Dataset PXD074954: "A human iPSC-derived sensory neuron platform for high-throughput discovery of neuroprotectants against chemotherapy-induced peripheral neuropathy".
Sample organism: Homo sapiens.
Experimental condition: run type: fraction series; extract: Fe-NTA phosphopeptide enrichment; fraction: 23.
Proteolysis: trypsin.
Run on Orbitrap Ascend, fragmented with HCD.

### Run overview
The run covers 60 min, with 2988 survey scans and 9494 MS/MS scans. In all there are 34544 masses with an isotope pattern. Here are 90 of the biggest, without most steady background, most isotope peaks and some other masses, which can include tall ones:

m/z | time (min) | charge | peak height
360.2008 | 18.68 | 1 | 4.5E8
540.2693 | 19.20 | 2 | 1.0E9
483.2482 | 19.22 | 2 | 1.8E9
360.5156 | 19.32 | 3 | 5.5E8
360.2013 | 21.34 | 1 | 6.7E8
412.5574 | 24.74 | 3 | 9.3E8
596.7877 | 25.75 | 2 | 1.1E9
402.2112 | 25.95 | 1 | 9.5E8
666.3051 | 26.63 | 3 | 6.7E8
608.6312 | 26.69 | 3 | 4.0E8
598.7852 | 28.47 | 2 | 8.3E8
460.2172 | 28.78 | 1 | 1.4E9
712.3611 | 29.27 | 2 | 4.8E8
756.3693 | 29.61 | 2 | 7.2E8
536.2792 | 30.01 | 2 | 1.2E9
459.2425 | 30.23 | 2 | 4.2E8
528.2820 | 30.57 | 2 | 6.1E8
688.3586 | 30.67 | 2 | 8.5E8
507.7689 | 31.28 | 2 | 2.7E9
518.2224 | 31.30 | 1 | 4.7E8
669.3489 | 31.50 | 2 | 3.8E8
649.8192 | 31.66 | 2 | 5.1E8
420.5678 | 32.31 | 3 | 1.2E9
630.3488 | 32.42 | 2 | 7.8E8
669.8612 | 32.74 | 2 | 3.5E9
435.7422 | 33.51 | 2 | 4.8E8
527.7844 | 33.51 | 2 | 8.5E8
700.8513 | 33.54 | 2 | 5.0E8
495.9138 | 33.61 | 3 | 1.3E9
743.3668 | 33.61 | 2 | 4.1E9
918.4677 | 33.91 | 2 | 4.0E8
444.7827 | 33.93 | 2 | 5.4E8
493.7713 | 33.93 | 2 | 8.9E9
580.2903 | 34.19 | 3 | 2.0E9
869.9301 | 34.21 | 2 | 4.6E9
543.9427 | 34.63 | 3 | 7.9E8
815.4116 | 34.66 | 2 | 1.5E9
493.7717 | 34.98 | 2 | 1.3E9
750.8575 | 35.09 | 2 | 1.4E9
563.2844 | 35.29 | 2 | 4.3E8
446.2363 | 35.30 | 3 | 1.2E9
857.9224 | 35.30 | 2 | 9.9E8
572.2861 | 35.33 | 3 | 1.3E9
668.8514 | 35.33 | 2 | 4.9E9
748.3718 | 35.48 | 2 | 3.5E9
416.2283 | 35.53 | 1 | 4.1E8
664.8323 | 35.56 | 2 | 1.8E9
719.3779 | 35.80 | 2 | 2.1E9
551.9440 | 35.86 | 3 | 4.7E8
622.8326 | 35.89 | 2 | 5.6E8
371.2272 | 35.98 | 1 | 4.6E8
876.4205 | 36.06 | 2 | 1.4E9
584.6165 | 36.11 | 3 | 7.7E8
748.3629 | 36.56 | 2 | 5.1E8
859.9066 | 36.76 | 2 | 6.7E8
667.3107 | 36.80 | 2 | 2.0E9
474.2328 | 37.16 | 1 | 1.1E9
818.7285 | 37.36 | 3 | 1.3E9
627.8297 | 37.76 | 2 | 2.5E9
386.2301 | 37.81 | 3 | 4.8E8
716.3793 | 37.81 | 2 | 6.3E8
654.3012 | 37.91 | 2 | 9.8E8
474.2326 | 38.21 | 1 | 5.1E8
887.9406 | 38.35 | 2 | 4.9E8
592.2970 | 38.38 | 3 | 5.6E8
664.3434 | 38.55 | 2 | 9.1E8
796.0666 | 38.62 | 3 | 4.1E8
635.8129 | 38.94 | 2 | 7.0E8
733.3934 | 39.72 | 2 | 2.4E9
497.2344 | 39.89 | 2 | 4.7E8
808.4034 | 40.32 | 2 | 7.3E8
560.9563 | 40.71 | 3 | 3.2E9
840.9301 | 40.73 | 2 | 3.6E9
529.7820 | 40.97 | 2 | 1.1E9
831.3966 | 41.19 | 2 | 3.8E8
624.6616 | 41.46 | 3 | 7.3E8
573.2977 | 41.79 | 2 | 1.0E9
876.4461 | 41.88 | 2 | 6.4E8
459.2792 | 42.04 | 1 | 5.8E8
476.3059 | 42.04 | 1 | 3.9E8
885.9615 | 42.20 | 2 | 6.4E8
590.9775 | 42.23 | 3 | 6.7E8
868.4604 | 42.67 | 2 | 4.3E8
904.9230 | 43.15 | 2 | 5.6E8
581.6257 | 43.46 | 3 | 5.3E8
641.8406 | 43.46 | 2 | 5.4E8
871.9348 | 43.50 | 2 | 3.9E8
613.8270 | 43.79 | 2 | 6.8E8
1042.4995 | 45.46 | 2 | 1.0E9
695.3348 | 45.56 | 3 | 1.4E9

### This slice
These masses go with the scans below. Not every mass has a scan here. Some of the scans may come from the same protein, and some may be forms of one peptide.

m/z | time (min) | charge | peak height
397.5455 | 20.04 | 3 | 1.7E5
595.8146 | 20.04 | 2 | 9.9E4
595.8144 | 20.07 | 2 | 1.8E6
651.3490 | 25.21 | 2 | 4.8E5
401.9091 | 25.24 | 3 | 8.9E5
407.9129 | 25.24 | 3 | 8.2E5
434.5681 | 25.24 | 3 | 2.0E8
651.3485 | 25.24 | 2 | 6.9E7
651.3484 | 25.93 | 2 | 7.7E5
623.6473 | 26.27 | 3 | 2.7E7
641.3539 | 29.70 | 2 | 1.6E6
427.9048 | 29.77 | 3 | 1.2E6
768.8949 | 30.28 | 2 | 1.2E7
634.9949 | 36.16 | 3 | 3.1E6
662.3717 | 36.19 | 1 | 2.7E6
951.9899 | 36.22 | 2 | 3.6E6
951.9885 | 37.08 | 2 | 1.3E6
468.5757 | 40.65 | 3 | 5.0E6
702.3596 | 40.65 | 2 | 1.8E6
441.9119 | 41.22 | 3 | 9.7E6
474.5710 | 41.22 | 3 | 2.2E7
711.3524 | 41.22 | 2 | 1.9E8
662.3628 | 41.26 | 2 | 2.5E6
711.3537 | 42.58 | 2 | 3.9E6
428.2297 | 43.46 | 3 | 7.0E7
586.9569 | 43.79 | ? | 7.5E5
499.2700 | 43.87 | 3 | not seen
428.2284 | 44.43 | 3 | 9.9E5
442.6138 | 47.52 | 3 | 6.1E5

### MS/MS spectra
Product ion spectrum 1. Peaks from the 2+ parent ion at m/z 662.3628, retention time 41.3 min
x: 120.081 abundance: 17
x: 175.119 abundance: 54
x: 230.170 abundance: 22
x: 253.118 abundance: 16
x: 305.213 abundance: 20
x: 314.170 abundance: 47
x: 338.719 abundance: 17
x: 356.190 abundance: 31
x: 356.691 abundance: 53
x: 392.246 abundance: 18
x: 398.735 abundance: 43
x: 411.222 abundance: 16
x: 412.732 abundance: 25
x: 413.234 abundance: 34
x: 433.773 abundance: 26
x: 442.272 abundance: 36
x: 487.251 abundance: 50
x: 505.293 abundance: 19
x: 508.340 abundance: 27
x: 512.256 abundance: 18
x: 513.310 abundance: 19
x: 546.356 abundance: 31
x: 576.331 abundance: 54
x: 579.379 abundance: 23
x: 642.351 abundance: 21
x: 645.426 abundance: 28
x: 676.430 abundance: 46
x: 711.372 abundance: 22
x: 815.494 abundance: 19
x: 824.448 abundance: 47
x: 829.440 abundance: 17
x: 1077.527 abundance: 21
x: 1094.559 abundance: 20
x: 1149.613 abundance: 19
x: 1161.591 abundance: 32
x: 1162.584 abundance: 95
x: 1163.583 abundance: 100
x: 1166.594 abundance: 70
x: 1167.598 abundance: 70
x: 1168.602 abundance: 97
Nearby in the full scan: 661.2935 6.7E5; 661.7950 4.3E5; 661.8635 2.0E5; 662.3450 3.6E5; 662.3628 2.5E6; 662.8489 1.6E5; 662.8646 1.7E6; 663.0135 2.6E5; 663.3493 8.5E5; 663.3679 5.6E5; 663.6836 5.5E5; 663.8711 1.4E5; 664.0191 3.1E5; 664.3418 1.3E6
Ion assignments: 175.119 [y1]; 305.213 [whole tag]; 392.246 [b1]; 824.448 [b5]; 1149.613 [b8]
Top hit: (+304.21)-SLSYS(-18.01)PVER
Estimated probability: 15%
Alternatives: (+304.21)-SLS(-18.01)YSPVER (prob. 15%)
The peaks do not settle the modification site.
From: Serine/arginine repetitive matrix protein 2 (SRRM2, Q9UQ35), if the peptide is right

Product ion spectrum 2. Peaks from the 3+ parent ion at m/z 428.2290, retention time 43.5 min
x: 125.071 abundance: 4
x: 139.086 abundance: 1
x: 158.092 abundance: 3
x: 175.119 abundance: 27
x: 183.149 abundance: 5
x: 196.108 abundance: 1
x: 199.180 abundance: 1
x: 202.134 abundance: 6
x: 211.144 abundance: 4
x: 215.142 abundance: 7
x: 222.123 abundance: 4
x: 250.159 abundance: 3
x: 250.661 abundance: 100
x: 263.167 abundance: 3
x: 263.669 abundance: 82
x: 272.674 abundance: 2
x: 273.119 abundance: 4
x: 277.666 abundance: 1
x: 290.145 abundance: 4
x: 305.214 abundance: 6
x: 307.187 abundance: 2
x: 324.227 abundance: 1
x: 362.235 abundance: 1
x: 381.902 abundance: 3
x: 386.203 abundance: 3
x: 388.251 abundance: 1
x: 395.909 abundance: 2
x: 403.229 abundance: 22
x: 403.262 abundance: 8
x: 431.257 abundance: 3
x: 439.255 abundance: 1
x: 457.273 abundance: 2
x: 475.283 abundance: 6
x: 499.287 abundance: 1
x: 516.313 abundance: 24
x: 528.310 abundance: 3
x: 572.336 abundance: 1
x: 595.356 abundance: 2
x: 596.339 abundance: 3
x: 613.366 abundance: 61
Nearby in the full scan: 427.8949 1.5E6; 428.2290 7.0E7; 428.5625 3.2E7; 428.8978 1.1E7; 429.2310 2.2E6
Ion assignments: 158.092 [y1-NH3]; 175.119 [y1]; 273.119 [y2-NH3]; 290.145 [y2]; 305.214 [whole tag]; 307.187 [y5 2+]; 324.227 [internal PLL]; 386.203 [y3-NH3]; 403.229 [y3]; 439.255 [internal PLLD]; 475.283 [b2-H3PO4]; 499.287 [y4-NH3]; 516.313 [y4]; 572.336 [b3-H3PO4]; 595.356 [y5-H2O]; 596.339 [y5-NH3]; 613.366 [y5]
Top hit: (+304.21)-TS(+79.97)PPLLDR
Estimated probability: 60%
Alternatives: (+304.21)-T(+79.97)SPPLLDR (prob. 35%)
The peaks do not settle the modification site.
From: Serine/arginine repetitive matrix protein 2 (SRRM2, Q9UQ35)

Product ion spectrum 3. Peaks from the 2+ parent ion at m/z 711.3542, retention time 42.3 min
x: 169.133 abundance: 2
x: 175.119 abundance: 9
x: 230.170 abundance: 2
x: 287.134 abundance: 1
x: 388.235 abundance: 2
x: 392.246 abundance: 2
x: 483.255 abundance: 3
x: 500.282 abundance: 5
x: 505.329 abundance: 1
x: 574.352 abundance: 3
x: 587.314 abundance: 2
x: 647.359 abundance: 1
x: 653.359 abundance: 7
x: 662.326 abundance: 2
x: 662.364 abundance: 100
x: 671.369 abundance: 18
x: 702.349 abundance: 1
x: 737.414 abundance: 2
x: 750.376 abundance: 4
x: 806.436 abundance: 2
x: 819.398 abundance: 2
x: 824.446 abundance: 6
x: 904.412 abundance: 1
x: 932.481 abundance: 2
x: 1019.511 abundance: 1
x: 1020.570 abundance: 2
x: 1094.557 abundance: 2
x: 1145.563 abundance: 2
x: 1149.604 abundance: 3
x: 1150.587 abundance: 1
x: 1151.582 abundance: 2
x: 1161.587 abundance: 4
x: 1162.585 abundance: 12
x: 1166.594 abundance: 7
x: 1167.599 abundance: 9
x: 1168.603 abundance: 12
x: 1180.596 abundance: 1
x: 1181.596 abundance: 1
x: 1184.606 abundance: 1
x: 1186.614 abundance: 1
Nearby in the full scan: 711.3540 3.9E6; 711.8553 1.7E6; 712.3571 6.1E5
Ion assignments: 175.119 [y1]; 287.134 [y2-NH3]; 392.246 [b1]; 483.255 [y4-NH3]; 500.282 [y4]; 505.329 [b2]; 574.352 [b3-H3PO4]; 587.314 [y5]; 662.364 [parent-H3PO4 2+]; 702.349 [parent-H2O 2+]; 737.414 [b4-H3PO4]; 750.376 [y6]; 819.398 [y7-H3PO4]; 824.446 [b5-H3PO4]; 904.412 [b5-H2O]; 932.481 [y8-H3PO4]; 1020.570 [b7-H3PO4]; 1149.604 [b8-H3PO4]
Top hit: (+304.21)-SLS(+79.97)YSPVER
Estimated probability: 99%
From: Serine/arginine repetitive matrix protein 2 (SRRM2, Q9UQ35)

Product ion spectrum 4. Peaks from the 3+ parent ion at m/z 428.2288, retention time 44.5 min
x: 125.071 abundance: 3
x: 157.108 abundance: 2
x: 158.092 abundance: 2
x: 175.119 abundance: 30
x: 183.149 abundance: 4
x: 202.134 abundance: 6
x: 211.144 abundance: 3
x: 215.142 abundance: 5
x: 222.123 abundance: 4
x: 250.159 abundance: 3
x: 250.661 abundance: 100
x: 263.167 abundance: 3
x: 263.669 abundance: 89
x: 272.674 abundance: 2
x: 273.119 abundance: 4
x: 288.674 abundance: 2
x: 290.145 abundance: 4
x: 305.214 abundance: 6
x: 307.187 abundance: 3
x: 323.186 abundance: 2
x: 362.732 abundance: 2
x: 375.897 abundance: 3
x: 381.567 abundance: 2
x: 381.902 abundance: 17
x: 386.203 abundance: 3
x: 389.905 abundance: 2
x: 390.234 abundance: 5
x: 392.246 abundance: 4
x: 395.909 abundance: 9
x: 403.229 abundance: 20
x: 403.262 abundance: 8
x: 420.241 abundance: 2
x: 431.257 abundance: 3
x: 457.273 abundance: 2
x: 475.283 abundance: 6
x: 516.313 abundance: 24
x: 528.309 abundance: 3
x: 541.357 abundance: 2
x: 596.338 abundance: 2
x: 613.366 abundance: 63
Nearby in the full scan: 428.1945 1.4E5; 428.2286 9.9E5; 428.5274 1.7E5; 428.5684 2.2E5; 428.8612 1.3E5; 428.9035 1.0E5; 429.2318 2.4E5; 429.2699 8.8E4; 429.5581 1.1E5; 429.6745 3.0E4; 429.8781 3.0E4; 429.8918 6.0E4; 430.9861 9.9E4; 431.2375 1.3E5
Ion assignments: 157.108 [y1-H2O]; 158.092 [y1-NH3]; 175.119 [y1]; 273.119 [y2-NH3]; 290.145 [y2]; 305.214 [whole tag]; 307.187 [y5 2+]; 386.203 [y3-NH3]; 403.229 [y3]; 475.283 [b2-H3PO4]; 516.313 [y4]; 596.338 [y5-NH3]; 613.366 [y5]
Top hit: (+304.21)-TS(+79.97)PPLLDR
Estimated probability: 70%
Alternatives: (+304.21)-T(+79.97)SPPLLDR (prob. 25%)
The peaks do not settle the modification site.
From: Serine/arginine repetitive matrix protein 2 (SRRM2, Q9UQ35)

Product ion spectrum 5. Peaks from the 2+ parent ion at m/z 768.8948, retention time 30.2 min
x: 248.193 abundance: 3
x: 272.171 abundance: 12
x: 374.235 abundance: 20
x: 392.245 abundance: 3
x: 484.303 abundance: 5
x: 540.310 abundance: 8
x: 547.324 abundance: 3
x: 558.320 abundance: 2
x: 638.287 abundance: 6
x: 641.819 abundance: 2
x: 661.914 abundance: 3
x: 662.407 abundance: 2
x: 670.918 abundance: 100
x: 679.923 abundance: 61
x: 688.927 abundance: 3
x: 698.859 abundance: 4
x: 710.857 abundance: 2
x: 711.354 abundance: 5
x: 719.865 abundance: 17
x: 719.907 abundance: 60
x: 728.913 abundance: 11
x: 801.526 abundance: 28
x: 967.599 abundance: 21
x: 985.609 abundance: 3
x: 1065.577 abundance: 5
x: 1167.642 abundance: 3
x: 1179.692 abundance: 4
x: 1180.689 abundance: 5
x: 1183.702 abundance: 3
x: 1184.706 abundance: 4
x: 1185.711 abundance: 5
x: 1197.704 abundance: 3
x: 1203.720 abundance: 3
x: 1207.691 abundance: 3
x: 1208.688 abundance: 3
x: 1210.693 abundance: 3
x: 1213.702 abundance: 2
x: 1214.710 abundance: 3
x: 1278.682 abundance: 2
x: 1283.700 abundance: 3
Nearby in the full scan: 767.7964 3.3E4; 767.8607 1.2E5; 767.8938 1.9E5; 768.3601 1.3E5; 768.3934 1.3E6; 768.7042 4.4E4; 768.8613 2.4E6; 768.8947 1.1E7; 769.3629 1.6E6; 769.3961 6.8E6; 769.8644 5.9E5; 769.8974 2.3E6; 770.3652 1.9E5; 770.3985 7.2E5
Ion assignments: 272.171 [y2]; 484.303 [y6-H3PO4 2+]; 638.287 [b3-H3PO4]; 719.907 [parent-H3PO4 2+]; 801.526 [y4]; 967.599 [y6-H3PO4]; 1065.577 [y6]; 1167.642 [b5-H3PO4]
Top hit: (+304.21)-S(+79.97)PS(+79.97)PK(+304.21)PR
Estimated probability: 99%
From: Serine/arginine repetitive matrix protein 2 (SRRM2, Q9UQ35)

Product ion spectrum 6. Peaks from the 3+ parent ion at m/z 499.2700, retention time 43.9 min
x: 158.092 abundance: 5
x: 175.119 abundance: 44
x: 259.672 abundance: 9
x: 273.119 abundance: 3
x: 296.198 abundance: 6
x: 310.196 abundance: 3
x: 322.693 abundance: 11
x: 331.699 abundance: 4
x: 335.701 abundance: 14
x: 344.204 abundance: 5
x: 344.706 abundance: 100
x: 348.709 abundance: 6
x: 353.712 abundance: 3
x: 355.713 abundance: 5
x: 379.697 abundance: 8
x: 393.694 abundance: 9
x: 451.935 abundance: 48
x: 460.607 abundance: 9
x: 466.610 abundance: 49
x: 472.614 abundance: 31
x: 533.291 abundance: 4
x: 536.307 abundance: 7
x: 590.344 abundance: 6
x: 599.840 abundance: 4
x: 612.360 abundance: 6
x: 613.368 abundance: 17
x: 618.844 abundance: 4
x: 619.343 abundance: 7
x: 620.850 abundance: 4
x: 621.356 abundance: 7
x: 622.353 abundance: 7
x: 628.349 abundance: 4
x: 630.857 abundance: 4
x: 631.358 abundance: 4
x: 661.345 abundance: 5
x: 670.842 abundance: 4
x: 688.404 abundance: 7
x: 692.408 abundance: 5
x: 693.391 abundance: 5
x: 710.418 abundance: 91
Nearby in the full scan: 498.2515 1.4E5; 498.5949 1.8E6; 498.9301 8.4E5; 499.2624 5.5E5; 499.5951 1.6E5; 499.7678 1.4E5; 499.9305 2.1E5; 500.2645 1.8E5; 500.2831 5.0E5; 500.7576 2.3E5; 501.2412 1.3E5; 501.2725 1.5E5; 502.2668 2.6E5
Ion assignments: 158.092 [y1-NH3]; 175.119 [y1]; 259.672 [b2 2+]; 273.119 [y2-NH3]; 310.196 [b3 2+]; 344.706 [b4-H3PO4 2+]; 355.713 [y6 2+]; 393.694 [b4 2+]; 466.610 [parent-H3PO4 3+]; 536.307 [internal PPLLD]; 612.360 [b9-H3PO4 2+]; 613.368 [y5]; 661.345 [b9 2+]; 688.404 [b4-H3PO4]; 692.408 [y6-H2O]; 693.391 [y6-NH3]; 710.418 [y6]
Top hit: (+304.21)-GRTS(+79.97)PPLLDR
Estimated probability: 98%
From: Serine/arginine repetitive matrix protein 2 (SRRM2, Q9UQ35)

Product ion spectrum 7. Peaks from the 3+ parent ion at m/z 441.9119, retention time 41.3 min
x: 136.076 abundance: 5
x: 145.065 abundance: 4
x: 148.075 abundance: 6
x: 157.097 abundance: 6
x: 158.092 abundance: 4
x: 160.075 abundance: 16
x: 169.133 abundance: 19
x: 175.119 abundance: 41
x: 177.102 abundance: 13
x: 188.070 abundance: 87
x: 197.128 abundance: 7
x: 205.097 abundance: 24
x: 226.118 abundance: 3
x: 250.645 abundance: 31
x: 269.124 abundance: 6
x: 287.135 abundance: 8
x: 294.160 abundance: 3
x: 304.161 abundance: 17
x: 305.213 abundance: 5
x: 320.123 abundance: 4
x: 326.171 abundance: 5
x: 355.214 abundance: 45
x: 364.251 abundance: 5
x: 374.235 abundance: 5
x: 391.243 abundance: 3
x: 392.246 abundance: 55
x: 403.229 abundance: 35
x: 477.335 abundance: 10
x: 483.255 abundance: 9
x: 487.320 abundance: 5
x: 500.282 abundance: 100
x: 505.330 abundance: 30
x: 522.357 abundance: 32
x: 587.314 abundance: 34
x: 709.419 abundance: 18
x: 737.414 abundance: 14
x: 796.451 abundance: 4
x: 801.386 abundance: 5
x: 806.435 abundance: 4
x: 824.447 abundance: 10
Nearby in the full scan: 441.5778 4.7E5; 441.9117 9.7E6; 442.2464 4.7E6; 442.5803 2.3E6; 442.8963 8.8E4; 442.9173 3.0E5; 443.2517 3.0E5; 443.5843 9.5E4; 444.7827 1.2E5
Relative to scan 3, this peptide measures about 97.98 Da lighter. The peaks in common include scan 3's b1, b2, y1, y4 and y5.
Ion assignments: 136.076 [Y immonium]; 158.092 [y1-NH3]; 169.133 [internal PV-CO]; 175.119 [y1]; 197.128 [internal PV]; 250.645 [y4 2+]; 287.135 [y2-NH3]; 294.160 [y5 2+]; 304.161 [y2]; 305.213 [whole tag]; 320.123 [internal S(-18.01)YS]; 326.171 [internal PVE]; 364.251 [a1]; 392.246 [b1]; 403.229 [y3]; 477.335 [a2]; 483.255 [y4-NH3]; 487.320 [b2-H2O]; 500.282 [y4]; 505.330 [b2]; 587.314 [y5]; 709.419 [a4]; 737.414 [b4]; 796.451 [a5]; 801.386 [y7-H2O]; 806.435 [b5-H2O]; 824.447 [b5]
Top hit: (+304.21)-SLS(-18.01)YSPVER
Estimated probability: 85%
From: Serine/arginine repetitive matrix protein 2 (SRRM2, Q9UQ35)

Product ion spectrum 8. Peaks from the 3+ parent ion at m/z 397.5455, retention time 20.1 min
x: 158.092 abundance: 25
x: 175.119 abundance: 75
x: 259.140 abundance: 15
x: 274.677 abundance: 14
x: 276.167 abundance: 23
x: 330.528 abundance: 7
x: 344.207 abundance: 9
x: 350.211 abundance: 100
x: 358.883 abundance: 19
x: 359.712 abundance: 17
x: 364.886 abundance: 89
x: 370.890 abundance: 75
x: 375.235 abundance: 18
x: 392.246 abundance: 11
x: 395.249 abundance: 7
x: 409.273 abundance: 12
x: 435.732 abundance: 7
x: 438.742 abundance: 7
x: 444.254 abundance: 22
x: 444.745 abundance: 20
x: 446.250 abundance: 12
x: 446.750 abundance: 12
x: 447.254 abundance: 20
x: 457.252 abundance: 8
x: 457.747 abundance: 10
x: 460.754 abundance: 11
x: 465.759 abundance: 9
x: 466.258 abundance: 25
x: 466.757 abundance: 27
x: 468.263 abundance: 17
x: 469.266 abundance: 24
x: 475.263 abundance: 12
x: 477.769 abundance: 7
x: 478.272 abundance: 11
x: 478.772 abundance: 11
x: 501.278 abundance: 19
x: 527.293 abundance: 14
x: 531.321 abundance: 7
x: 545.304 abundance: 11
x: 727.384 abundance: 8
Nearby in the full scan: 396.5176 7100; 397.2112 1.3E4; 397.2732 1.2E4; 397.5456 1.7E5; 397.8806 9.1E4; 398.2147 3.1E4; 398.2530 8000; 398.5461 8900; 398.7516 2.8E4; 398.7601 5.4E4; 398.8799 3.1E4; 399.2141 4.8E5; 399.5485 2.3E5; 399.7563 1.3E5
Ion assignments: 158.092 [y1-NH3]; 175.119 [y1]; 259.140 [y2-NH3]; 274.677 [b2 2+]; 276.167 [y2]; 359.712 [b4-H3PO4 2+]; 364.886 [parent-H3PO4 3+]; 375.235 [y3]; 392.246 [b1]; 444.254 [y4-H3PO4]; 531.321 [b2-NH3]; 545.304 [y5-H3PO4]
Top hit: (+304.21)-SRTS(+79.97)VTR
Estimated probability: 90%
Alternatives: (+304.21)-SRT(+79.97)SVTR (prob. 5%)
The peaks do not settle the modification site.
From: Serine/arginine repetitive matrix protein 2 (SRRM2, Q9UQ35)

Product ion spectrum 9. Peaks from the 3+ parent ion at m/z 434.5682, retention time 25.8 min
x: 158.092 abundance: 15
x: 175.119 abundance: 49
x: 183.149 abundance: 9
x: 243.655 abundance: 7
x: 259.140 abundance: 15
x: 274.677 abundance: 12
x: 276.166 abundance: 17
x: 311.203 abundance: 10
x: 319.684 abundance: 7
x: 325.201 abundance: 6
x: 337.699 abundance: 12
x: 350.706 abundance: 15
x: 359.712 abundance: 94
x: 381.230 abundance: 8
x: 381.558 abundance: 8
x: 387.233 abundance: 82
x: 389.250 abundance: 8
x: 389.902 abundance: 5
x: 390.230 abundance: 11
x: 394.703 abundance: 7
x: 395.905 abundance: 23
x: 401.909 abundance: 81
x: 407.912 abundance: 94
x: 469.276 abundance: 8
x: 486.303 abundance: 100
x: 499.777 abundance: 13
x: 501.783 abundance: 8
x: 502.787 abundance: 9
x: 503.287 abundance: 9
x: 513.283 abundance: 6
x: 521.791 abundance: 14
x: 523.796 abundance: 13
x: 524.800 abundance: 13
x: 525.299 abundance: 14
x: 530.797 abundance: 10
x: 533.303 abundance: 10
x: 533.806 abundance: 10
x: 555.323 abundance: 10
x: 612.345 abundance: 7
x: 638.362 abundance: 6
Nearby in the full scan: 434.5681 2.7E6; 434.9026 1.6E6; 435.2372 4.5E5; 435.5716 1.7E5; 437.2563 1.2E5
Ion assignments: 158.092 [y1-NH3]; 175.119 [y1]; 243.655 [y4 2+]; 259.140 [y2-NH3]; 274.677 [b2 2+]; 276.166 [y2]; 325.201 [b3 2+]; 359.712 [b4-H3PO4 2+]; 389.250 [y3]; 401.909 [parent-H3PO4 3+]; 469.276 [y4-NH3]; 486.303 [y4]; 555.323 [y5-H3PO4]
Top hit: (+304.21)-SRTS(+79.97)PITR
Estimated probability: 98%
From: Serine/arginine repetitive matrix protein 2 (SRRM2, Q9UQ35)

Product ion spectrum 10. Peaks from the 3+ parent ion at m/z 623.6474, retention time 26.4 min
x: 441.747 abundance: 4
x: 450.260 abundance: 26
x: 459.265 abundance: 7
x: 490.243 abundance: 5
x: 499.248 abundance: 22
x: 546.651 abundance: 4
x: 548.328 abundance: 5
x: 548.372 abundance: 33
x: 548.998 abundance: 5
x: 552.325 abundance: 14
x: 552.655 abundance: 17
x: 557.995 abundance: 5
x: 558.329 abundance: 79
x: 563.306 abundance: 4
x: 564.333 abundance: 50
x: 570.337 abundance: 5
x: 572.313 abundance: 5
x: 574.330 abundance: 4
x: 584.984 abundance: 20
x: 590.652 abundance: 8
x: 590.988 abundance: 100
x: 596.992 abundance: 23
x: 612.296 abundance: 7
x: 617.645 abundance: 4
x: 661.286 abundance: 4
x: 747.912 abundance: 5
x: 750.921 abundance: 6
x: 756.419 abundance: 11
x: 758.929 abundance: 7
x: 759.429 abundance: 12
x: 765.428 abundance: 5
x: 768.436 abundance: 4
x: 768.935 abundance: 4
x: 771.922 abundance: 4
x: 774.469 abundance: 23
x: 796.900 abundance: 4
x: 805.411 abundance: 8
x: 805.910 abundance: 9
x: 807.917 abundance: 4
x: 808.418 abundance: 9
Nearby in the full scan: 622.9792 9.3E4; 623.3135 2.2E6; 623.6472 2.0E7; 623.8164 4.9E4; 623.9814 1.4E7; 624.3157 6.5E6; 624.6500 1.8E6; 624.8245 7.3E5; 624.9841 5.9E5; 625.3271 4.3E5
Ion assignments: 499.248 [b6-H3PO4 2+]; 548.372 [y2]; 590.988 [parent-H3PO4 3+]; 612.296 [b8-H3PO4 2+]; 617.645 [parent-H2O 3+]; 661.286 [b8 2+]; 774.469 [y4]
Top hit: (+304.21)-RGSRS(+79.97)S(+79.97)PEPK(+304.21)
Estimated probability: 30%
Alternatives: (+304.21)-RGS(+79.97)RSS(+79.97)PEPK(+304.21) (prob. 25%)
The peaks do not settle the modification site.
From: Serine/arginine repetitive matrix protein 2 (SRRM2, Q9UQ35), if the peptide is right

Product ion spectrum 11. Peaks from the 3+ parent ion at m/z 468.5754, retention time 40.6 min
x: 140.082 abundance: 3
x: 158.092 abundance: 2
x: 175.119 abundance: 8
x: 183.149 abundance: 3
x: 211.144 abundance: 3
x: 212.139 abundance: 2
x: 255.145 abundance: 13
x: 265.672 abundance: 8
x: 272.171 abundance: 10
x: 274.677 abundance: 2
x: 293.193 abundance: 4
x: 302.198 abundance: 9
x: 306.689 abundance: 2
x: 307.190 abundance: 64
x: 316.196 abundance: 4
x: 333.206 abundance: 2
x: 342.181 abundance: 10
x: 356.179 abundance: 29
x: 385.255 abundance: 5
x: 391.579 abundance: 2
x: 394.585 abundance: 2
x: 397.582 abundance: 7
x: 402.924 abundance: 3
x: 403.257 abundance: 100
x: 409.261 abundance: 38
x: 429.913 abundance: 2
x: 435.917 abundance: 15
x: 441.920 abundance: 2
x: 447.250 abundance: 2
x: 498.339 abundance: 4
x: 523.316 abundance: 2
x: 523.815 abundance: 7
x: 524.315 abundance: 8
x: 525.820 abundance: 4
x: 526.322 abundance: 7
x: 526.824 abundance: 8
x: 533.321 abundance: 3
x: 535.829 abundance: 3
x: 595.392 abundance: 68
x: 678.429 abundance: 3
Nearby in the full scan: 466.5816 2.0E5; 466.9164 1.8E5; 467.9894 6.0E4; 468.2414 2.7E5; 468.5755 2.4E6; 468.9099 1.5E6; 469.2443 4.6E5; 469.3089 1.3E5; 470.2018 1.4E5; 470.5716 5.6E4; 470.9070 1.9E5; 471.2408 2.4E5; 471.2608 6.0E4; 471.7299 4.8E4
Ion assignments: 158.092 [y1-NH3]; 175.119 [y1]; 255.145 [y2-NH3]; 265.672 [b2-H3PO4 2+]; 272.171 [y2]; 356.179 [b3-H3PO4 2+]; 385.255 [y3]; 435.917 [parent-H3PO4 3+]; 498.339 [y4]; 595.392 [y5]; 678.429 [y6-H3PO4]
Top hit: (+304.21)-S(+79.97)RT(+79.97)PLLPR
Estimated probability: 99%
From: Serine/arginine repetitive matrix protein 2 (SRRM2, Q9UQ35)

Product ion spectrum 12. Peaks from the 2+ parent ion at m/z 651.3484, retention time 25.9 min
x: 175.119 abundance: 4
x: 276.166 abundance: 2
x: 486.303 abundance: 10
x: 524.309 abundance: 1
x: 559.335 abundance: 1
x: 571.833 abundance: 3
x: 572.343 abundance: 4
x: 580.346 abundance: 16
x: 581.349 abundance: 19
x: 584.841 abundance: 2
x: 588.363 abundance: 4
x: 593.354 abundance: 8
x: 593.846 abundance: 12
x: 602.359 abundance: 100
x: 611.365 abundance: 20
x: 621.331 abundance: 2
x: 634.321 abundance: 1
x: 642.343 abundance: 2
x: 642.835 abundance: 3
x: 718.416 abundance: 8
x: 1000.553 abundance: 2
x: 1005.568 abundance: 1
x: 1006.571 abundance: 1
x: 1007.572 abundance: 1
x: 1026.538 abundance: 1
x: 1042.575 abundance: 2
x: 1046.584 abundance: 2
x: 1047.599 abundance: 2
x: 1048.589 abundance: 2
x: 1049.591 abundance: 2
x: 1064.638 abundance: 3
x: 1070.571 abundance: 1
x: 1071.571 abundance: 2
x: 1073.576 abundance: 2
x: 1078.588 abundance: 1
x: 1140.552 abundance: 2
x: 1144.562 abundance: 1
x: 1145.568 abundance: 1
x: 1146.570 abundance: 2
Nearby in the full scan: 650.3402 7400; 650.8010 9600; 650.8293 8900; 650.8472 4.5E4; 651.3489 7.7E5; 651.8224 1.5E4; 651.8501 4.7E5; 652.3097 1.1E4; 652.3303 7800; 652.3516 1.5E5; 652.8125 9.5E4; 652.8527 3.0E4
The same neutral mass as scan 9, in a different charge state and at about the same time. Recurring here: that scan's y1, y2 and y4.
Ion assignments: 175.119 [y1]; 276.166 [y2]; 486.303 [y4]; 602.359 [parent-H3PO4 2+]; 642.343 [parent-H2O 2+]; 642.835 [parent-NH3 2+]; 718.416 [b4-H3PO4]; 1026.538 [b6]
Top hit: (+304.21)-SRTS(+79.97)PITR
Estimated probability: 60%
Alternatives: (+304.21)-S(+79.97)RTSPITR (prob. 25%); (+304.21)-SRT(+79.97)SPITR (prob. 5%)
The peaks do not settle the modification site.
From: Serine/arginine repetitive matrix protein 2 (SRRM2, Q9UQ35)

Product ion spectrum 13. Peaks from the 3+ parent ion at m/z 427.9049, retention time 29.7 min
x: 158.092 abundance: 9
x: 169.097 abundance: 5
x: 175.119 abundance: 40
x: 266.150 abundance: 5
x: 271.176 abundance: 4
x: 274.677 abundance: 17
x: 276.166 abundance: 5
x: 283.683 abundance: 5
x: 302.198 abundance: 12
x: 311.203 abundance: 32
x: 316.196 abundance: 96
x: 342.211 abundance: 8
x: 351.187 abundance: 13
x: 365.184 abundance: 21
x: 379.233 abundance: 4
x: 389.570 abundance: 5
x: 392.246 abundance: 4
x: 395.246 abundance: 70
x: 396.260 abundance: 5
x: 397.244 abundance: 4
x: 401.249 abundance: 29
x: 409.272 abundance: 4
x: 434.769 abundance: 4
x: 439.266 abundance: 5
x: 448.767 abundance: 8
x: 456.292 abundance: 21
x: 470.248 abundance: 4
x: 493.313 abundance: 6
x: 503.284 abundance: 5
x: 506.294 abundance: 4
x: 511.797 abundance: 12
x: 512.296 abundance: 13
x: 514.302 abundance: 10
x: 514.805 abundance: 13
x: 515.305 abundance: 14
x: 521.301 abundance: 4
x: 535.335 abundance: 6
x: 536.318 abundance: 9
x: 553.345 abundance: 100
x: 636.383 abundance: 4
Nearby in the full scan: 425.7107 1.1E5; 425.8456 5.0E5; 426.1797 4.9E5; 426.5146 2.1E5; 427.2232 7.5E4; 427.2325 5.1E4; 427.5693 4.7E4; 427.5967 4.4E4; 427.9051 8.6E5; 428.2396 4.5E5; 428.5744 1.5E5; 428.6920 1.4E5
Ion assignments: 158.092 [y1-NH3]; 169.097 [internal PA]; 175.119 [y1]; 266.150 [internal PPA]; 271.176 [y2-NH3]; 274.677 [b2 2+]; 316.196 [b3-H3PO4 2+]; 342.211 [y3-NH3]; 365.184 [b3 2+]; 379.233 [internal PPAI]; 392.246 [b1]; 395.246 [parent-H3PO4 3+]; 439.266 [y4-NH3]; 448.767 [b6-H3PO4 2+]; 456.292 [y4]; 536.318 [y5-NH3]; 553.345 [y5]; 636.383 [y6-H3PO4]
Top hit: (+304.21)-SRT(+79.97)PPAIR
Estimated probability: 99%
From: Serine/arginine repetitive matrix protein 2 (SRRM2, Q9UQ35)

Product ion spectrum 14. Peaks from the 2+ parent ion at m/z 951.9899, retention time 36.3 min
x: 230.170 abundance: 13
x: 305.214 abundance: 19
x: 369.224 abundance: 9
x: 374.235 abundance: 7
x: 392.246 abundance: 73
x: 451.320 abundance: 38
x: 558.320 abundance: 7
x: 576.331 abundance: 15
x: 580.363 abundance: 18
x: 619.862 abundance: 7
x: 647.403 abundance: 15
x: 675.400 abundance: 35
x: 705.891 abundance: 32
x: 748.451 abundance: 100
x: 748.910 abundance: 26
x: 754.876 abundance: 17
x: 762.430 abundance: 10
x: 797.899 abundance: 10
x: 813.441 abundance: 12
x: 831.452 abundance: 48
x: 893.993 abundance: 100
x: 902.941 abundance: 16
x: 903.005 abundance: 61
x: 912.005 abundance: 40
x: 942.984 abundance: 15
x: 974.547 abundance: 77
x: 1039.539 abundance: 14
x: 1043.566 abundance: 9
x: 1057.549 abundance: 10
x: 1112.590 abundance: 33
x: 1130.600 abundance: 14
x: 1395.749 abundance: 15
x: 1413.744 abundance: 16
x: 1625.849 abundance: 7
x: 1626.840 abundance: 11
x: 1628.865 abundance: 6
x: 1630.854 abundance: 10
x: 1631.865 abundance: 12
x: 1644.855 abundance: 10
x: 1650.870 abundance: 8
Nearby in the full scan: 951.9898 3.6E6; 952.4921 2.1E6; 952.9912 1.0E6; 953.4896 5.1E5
Ion assignments: 305.214 [whole tag]; 392.246 [b1]; 451.320 [y1]; 558.320 [b3-H2O]; 576.331 [b3]; 580.363 [y2]; 647.403 [a4]; 675.400 [b4]; 748.451 [y4]; 762.430 [b5]; 831.452 [b6-H3PO4]; 903.005 [parent-H3PO4 2+]; 942.984 [parent-H2O 2+]; 974.547 [y6]; 1043.566 [y7-H3PO4]; 1057.549 [b8-H3PO4]; 1130.600 [y8-H3PO4]; 1413.744 [y11-H3PO4]
Top hit: (+304.21)-SPSVSS(+79.97)PEPAEK(+304.21)
Estimated probability: 99%
From: Serine/arginine repetitive matrix protein 2 (SRRM2, Q9UQ35)

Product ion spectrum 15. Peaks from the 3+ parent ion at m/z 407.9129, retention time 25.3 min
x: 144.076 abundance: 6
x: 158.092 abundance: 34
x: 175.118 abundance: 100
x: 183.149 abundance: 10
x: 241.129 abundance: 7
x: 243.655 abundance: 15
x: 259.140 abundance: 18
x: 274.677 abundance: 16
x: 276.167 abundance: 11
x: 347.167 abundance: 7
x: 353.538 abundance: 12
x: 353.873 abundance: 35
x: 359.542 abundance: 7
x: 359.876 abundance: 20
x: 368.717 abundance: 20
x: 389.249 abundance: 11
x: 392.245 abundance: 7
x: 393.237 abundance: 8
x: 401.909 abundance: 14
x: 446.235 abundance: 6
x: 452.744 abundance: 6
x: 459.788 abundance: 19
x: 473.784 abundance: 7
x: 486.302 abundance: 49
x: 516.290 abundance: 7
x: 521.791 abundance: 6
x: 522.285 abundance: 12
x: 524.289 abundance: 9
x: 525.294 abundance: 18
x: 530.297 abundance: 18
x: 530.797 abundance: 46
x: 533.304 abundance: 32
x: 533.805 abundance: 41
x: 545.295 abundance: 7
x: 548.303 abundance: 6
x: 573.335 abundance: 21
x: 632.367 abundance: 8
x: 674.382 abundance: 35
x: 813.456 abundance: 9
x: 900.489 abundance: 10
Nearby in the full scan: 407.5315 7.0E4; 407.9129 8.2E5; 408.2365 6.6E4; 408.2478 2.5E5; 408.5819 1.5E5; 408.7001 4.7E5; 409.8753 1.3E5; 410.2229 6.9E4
Compared with scan 9, this peptide measures about 79.97 Da lighter. The peaks in common include scan 9's b2 2+, y1, y2, y3, y4 and y4 2+.
Ion assignments: 158.092 [y1-NH3]; 175.118 [y1]; 243.655 [y4 2+]; 259.140 [y2-NH3]; 274.677 [b2 2+]; 276.167 [y2]; 368.717 [b4 2+]; 389.249 [y3]; 392.245 [b1]; 401.909 [parent-H2O 3+]; 473.784 [b6 2+]; 486.302 [y4]; 573.335 [y5]; 632.367 [b3-NH3]; 674.382 [y6]; 813.456 [y7-NH3]
Top hit: (+304.21)-SRTSPITR
Estimated probability: 99%
From: Serine/arginine repetitive matrix protein 2 (SRRM2, Q9UQ35)

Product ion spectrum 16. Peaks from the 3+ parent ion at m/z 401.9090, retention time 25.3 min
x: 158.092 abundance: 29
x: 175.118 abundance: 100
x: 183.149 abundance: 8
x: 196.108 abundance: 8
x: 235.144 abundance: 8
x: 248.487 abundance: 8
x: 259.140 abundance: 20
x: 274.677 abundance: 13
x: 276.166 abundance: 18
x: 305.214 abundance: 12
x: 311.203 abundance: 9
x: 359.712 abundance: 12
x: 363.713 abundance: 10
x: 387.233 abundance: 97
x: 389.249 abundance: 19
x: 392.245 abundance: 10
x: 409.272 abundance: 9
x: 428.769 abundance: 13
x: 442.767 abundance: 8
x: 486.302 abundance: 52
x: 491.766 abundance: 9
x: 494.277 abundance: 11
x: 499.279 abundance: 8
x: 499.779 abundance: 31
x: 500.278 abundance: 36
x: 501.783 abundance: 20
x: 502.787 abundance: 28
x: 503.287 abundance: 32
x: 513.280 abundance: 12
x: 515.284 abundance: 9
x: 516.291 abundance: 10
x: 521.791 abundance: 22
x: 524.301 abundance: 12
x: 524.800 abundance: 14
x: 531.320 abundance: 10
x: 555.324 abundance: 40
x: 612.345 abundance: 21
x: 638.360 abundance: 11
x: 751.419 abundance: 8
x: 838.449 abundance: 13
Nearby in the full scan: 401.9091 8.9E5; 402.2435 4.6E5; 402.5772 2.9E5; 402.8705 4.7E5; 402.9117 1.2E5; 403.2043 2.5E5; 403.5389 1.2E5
Against scan 15, the neutral mass is about 18.01 Da lighter. The peaks in common include scan 15's b1, b2 2+, y1, y2, y3 and y4. Shifted by that mass, divided by the ion's charge: that scan's b4 2+ to 359.712, y5 to 555.324.
Ion assignments: 158.092 [y1-NH3]; 175.118 [y1]; 235.144 [y4-NH3 2+]; 259.140 [y2-NH3]; 274.677 [b2 2+]; 276.166 [y2]; 305.214 [whole tag]; 359.712 [b4 2+]; 389.249 [y3]; 392.245 [b1]; 486.302 [y4]; 531.320 [b2-NH3]; 555.324 [y5]; 638.360 [y6-H2O]
Top hit: (+304.21)-SRTS(-18.01)PITR
Estimated probability: 85%
From: Serine/arginine repetitive matrix protein 2 (SRRM2, Q9UQ35)

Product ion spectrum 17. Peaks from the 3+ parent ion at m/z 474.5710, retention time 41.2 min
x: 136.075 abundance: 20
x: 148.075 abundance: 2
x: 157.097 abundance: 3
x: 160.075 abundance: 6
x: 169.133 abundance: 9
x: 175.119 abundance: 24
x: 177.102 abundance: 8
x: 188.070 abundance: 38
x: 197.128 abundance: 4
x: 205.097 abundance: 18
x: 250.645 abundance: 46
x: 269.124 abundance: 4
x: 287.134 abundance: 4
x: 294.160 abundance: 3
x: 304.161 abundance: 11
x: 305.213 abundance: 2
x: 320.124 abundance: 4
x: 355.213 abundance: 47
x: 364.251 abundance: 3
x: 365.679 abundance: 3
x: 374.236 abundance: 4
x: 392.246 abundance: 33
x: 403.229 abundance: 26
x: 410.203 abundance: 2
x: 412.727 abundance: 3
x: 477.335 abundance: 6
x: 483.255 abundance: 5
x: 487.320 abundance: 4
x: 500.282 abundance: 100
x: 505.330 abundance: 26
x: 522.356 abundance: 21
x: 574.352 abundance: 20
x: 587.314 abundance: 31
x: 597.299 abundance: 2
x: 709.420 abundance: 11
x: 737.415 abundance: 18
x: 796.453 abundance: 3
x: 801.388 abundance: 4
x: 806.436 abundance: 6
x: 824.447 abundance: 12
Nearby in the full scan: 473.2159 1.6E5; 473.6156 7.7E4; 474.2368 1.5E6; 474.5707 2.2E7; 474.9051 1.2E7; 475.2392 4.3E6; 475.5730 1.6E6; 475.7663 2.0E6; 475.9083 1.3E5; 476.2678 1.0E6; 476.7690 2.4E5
Same neutral mass as scan 3, in a different charge state. Recurring here: scan 3's b1, b2, y1, y4 and y5.
Ion assignments: 136.075 [Y immonium]; 169.133 [internal PV-CO]; 175.119 [y1]; 197.128 [internal PV]; 250.645 [y4 2+]; 287.134 [y2-NH3]; 294.160 [y5 2+]; 304.161 [y2]; 305.213 [whole tag]; 364.251 [a1]; 392.246 [b1]; 403.229 [y3]; 410.203 [y7-H3PO4 2+]; 477.335 [a2]; 483.255 [y4-NH3]; 487.320 [b2-H2O]; 500.282 [y4]; 505.330 [b2]; 574.352 [b3-H3PO4]; 587.314 [y5]; 737.415 [b4-H3PO4]; 824.447 [b5-H3PO4]
Top hit: (+304.21)-SLS(+79.97)YSPVER
Estimated probability: 99%
From: Serine/arginine repetitive matrix protein 2 (SRRM2, Q9UQ35)

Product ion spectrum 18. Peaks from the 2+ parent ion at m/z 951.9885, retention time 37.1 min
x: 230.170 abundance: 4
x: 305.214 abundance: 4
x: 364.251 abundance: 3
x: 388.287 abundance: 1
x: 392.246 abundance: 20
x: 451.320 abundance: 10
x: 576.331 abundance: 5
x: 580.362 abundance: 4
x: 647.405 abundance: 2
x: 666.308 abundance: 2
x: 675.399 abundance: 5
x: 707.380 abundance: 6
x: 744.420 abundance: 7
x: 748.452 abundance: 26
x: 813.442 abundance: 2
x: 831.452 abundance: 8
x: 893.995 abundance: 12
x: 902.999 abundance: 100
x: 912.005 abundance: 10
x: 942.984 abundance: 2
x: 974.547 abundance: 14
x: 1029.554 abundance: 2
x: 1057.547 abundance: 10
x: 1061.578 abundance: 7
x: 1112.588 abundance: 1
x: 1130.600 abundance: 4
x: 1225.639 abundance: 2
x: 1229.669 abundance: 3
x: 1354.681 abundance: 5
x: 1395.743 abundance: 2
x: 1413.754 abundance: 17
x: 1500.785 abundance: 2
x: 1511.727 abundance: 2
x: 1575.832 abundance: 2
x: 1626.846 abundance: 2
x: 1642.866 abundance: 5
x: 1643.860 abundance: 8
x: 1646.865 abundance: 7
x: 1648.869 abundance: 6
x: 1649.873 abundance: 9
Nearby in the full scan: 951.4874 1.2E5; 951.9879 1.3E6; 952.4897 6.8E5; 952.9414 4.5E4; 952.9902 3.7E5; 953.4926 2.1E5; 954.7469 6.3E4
Same precursor as scan 14. A modification may sit on another residue here, which would move the fragments between the two sites. Shared peaks include that scan's b1, b3, b4, y1, y2, y4 and y6.
Ion assignments: 305.214 [whole tag]; 364.251 [a1]; 392.246 [b1]; 451.320 [y1]; 576.331 [b3]; 580.362 [y2]; 647.405 [a4]; 675.399 [b4]; 707.380 [y11-H3PO4 2+]; 744.420 [b5-H3PO4]; 748.452 [y4]; 831.452 [b6-H3PO4]; 902.999 [parent-H3PO4 2+]; 942.984 [parent-H2O 2+]; 974.547 [y6]; 1057.547 [b8-H3PO4]; 1061.578 [y7]; 1130.600 [y8-H3PO4]; 1225.639 [b10-H3PO4]; 1229.669 [y9-H3PO4]; 1354.681 [b11-H3PO4]; 1413.754 [y11-H3PO4]; 1511.727 [y11]
Top hit: (+304.21)-SPSVS(+79.97)SPEPAEK(+304.21)
Estimated probability: 90%
Alternatives: (+304.21)-SPSVSS(+79.97)PEPAEK(+304.21) (prob. 10%)
The peaks do not settle the modification site.
From: Serine/arginine repetitive matrix protein 2 (SRRM2, Q9UQ35)

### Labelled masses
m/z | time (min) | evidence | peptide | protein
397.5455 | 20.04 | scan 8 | (+304.21)-SRTS(+79.97)VTR (site uncertain) | SRRM2
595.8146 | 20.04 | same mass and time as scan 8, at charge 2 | (+304.21)-SRTS(+79.97)VTR (site uncertain) | SRRM2
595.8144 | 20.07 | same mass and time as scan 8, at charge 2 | (+304.21)-SRTS(+79.97)VTR (site uncertain) | SRRM2
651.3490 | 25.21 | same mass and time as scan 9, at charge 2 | (+304.21)-SRTS(+79.97)PITR | SRRM2
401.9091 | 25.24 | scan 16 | (+304.21)-SRTS(-18.01)PITR | SRRM2
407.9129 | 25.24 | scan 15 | (+304.21)-SRTSPITR | SRRM2
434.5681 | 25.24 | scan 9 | (+304.21)-SRTS(+79.97)PITR | SRRM2
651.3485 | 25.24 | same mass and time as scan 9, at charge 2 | (+304.21)-SRTS(+79.97)PITR | SRRM2
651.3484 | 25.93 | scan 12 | (+304.21)-SRTS(+79.97)PITR (site uncertain) | SRRM2
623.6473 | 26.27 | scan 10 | (+304.21)-RGSRS(+79.97)S(+79.97)PEPK(+304.21) (only a guess) | SRRM2, if the peptide is right
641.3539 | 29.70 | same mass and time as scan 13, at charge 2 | (+304.21)-SRT(+79.97)PPAIR | SRRM2
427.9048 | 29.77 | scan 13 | (+304.21)-SRT(+79.97)PPAIR | SRRM2
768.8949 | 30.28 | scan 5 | (+304.21)-S(+79.97)PS(+79.97)PK(+304.21)PR | SRRM2
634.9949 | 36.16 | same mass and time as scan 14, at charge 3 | (+304.21)-SPSVSS(+79.97)PEPAEK(+304.21) | SRRM2
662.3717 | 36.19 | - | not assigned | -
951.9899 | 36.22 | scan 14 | (+304.21)-SPSVSS(+79.97)PEPAEK(+304.21) | SRRM2
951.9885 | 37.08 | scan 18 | (+304.21)-SPSVS(+79.97)SPEPAEK(+304.21) (site uncertain) | SRRM2
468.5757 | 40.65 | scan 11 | (+304.21)-S(+79.97)RT(+79.97)PLLPR | SRRM2
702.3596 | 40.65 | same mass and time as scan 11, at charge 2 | (+304.21)-S(+79.97)RT(+79.97)PLLPR | SRRM2
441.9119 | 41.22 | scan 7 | (+304.21)-SLS(-18.01)YSPVER | SRRM2
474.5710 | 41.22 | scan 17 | (+304.21)-SLS(+79.97)YSPVER | SRRM2
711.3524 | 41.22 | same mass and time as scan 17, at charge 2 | (+304.21)-SLS(+79.97)YSPVER | SRRM2
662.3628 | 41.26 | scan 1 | (+304.21)-SLSYS(-18.01)PVER (only a guess) | SRRM2, if the peptide is right
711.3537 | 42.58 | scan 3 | (+304.21)-SLS(+79.97)YSPVER | SRRM2
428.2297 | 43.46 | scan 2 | (+304.21)-TS(+79.97)PPLLDR (site uncertain) | SRRM2
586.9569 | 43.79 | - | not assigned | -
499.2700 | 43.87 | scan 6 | (+304.21)-GRTS(+79.97)PPLLDR | SRRM2
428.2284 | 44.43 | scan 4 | (+304.21)-TS(+79.97)PPLLDR (site uncertain) | SRRM2
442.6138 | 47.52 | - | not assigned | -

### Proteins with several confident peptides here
- Scans 2, 3, 4, 5, 6, 7, 8, 9, 11, 12, 13, 14, 15, 16, 17 and 18: 9 peptides of Serine/arginine repetitive matrix protein 2 (SRRM2, Q9UQ35). These scans cover residues 1727-1738, 1762-1768, 1902-1908, 1972-1979, 2020-2027, 2032-2039, 2395-2404 and 2690-2698 of its 2752 residues. Scans 1 and 10 may belong here too.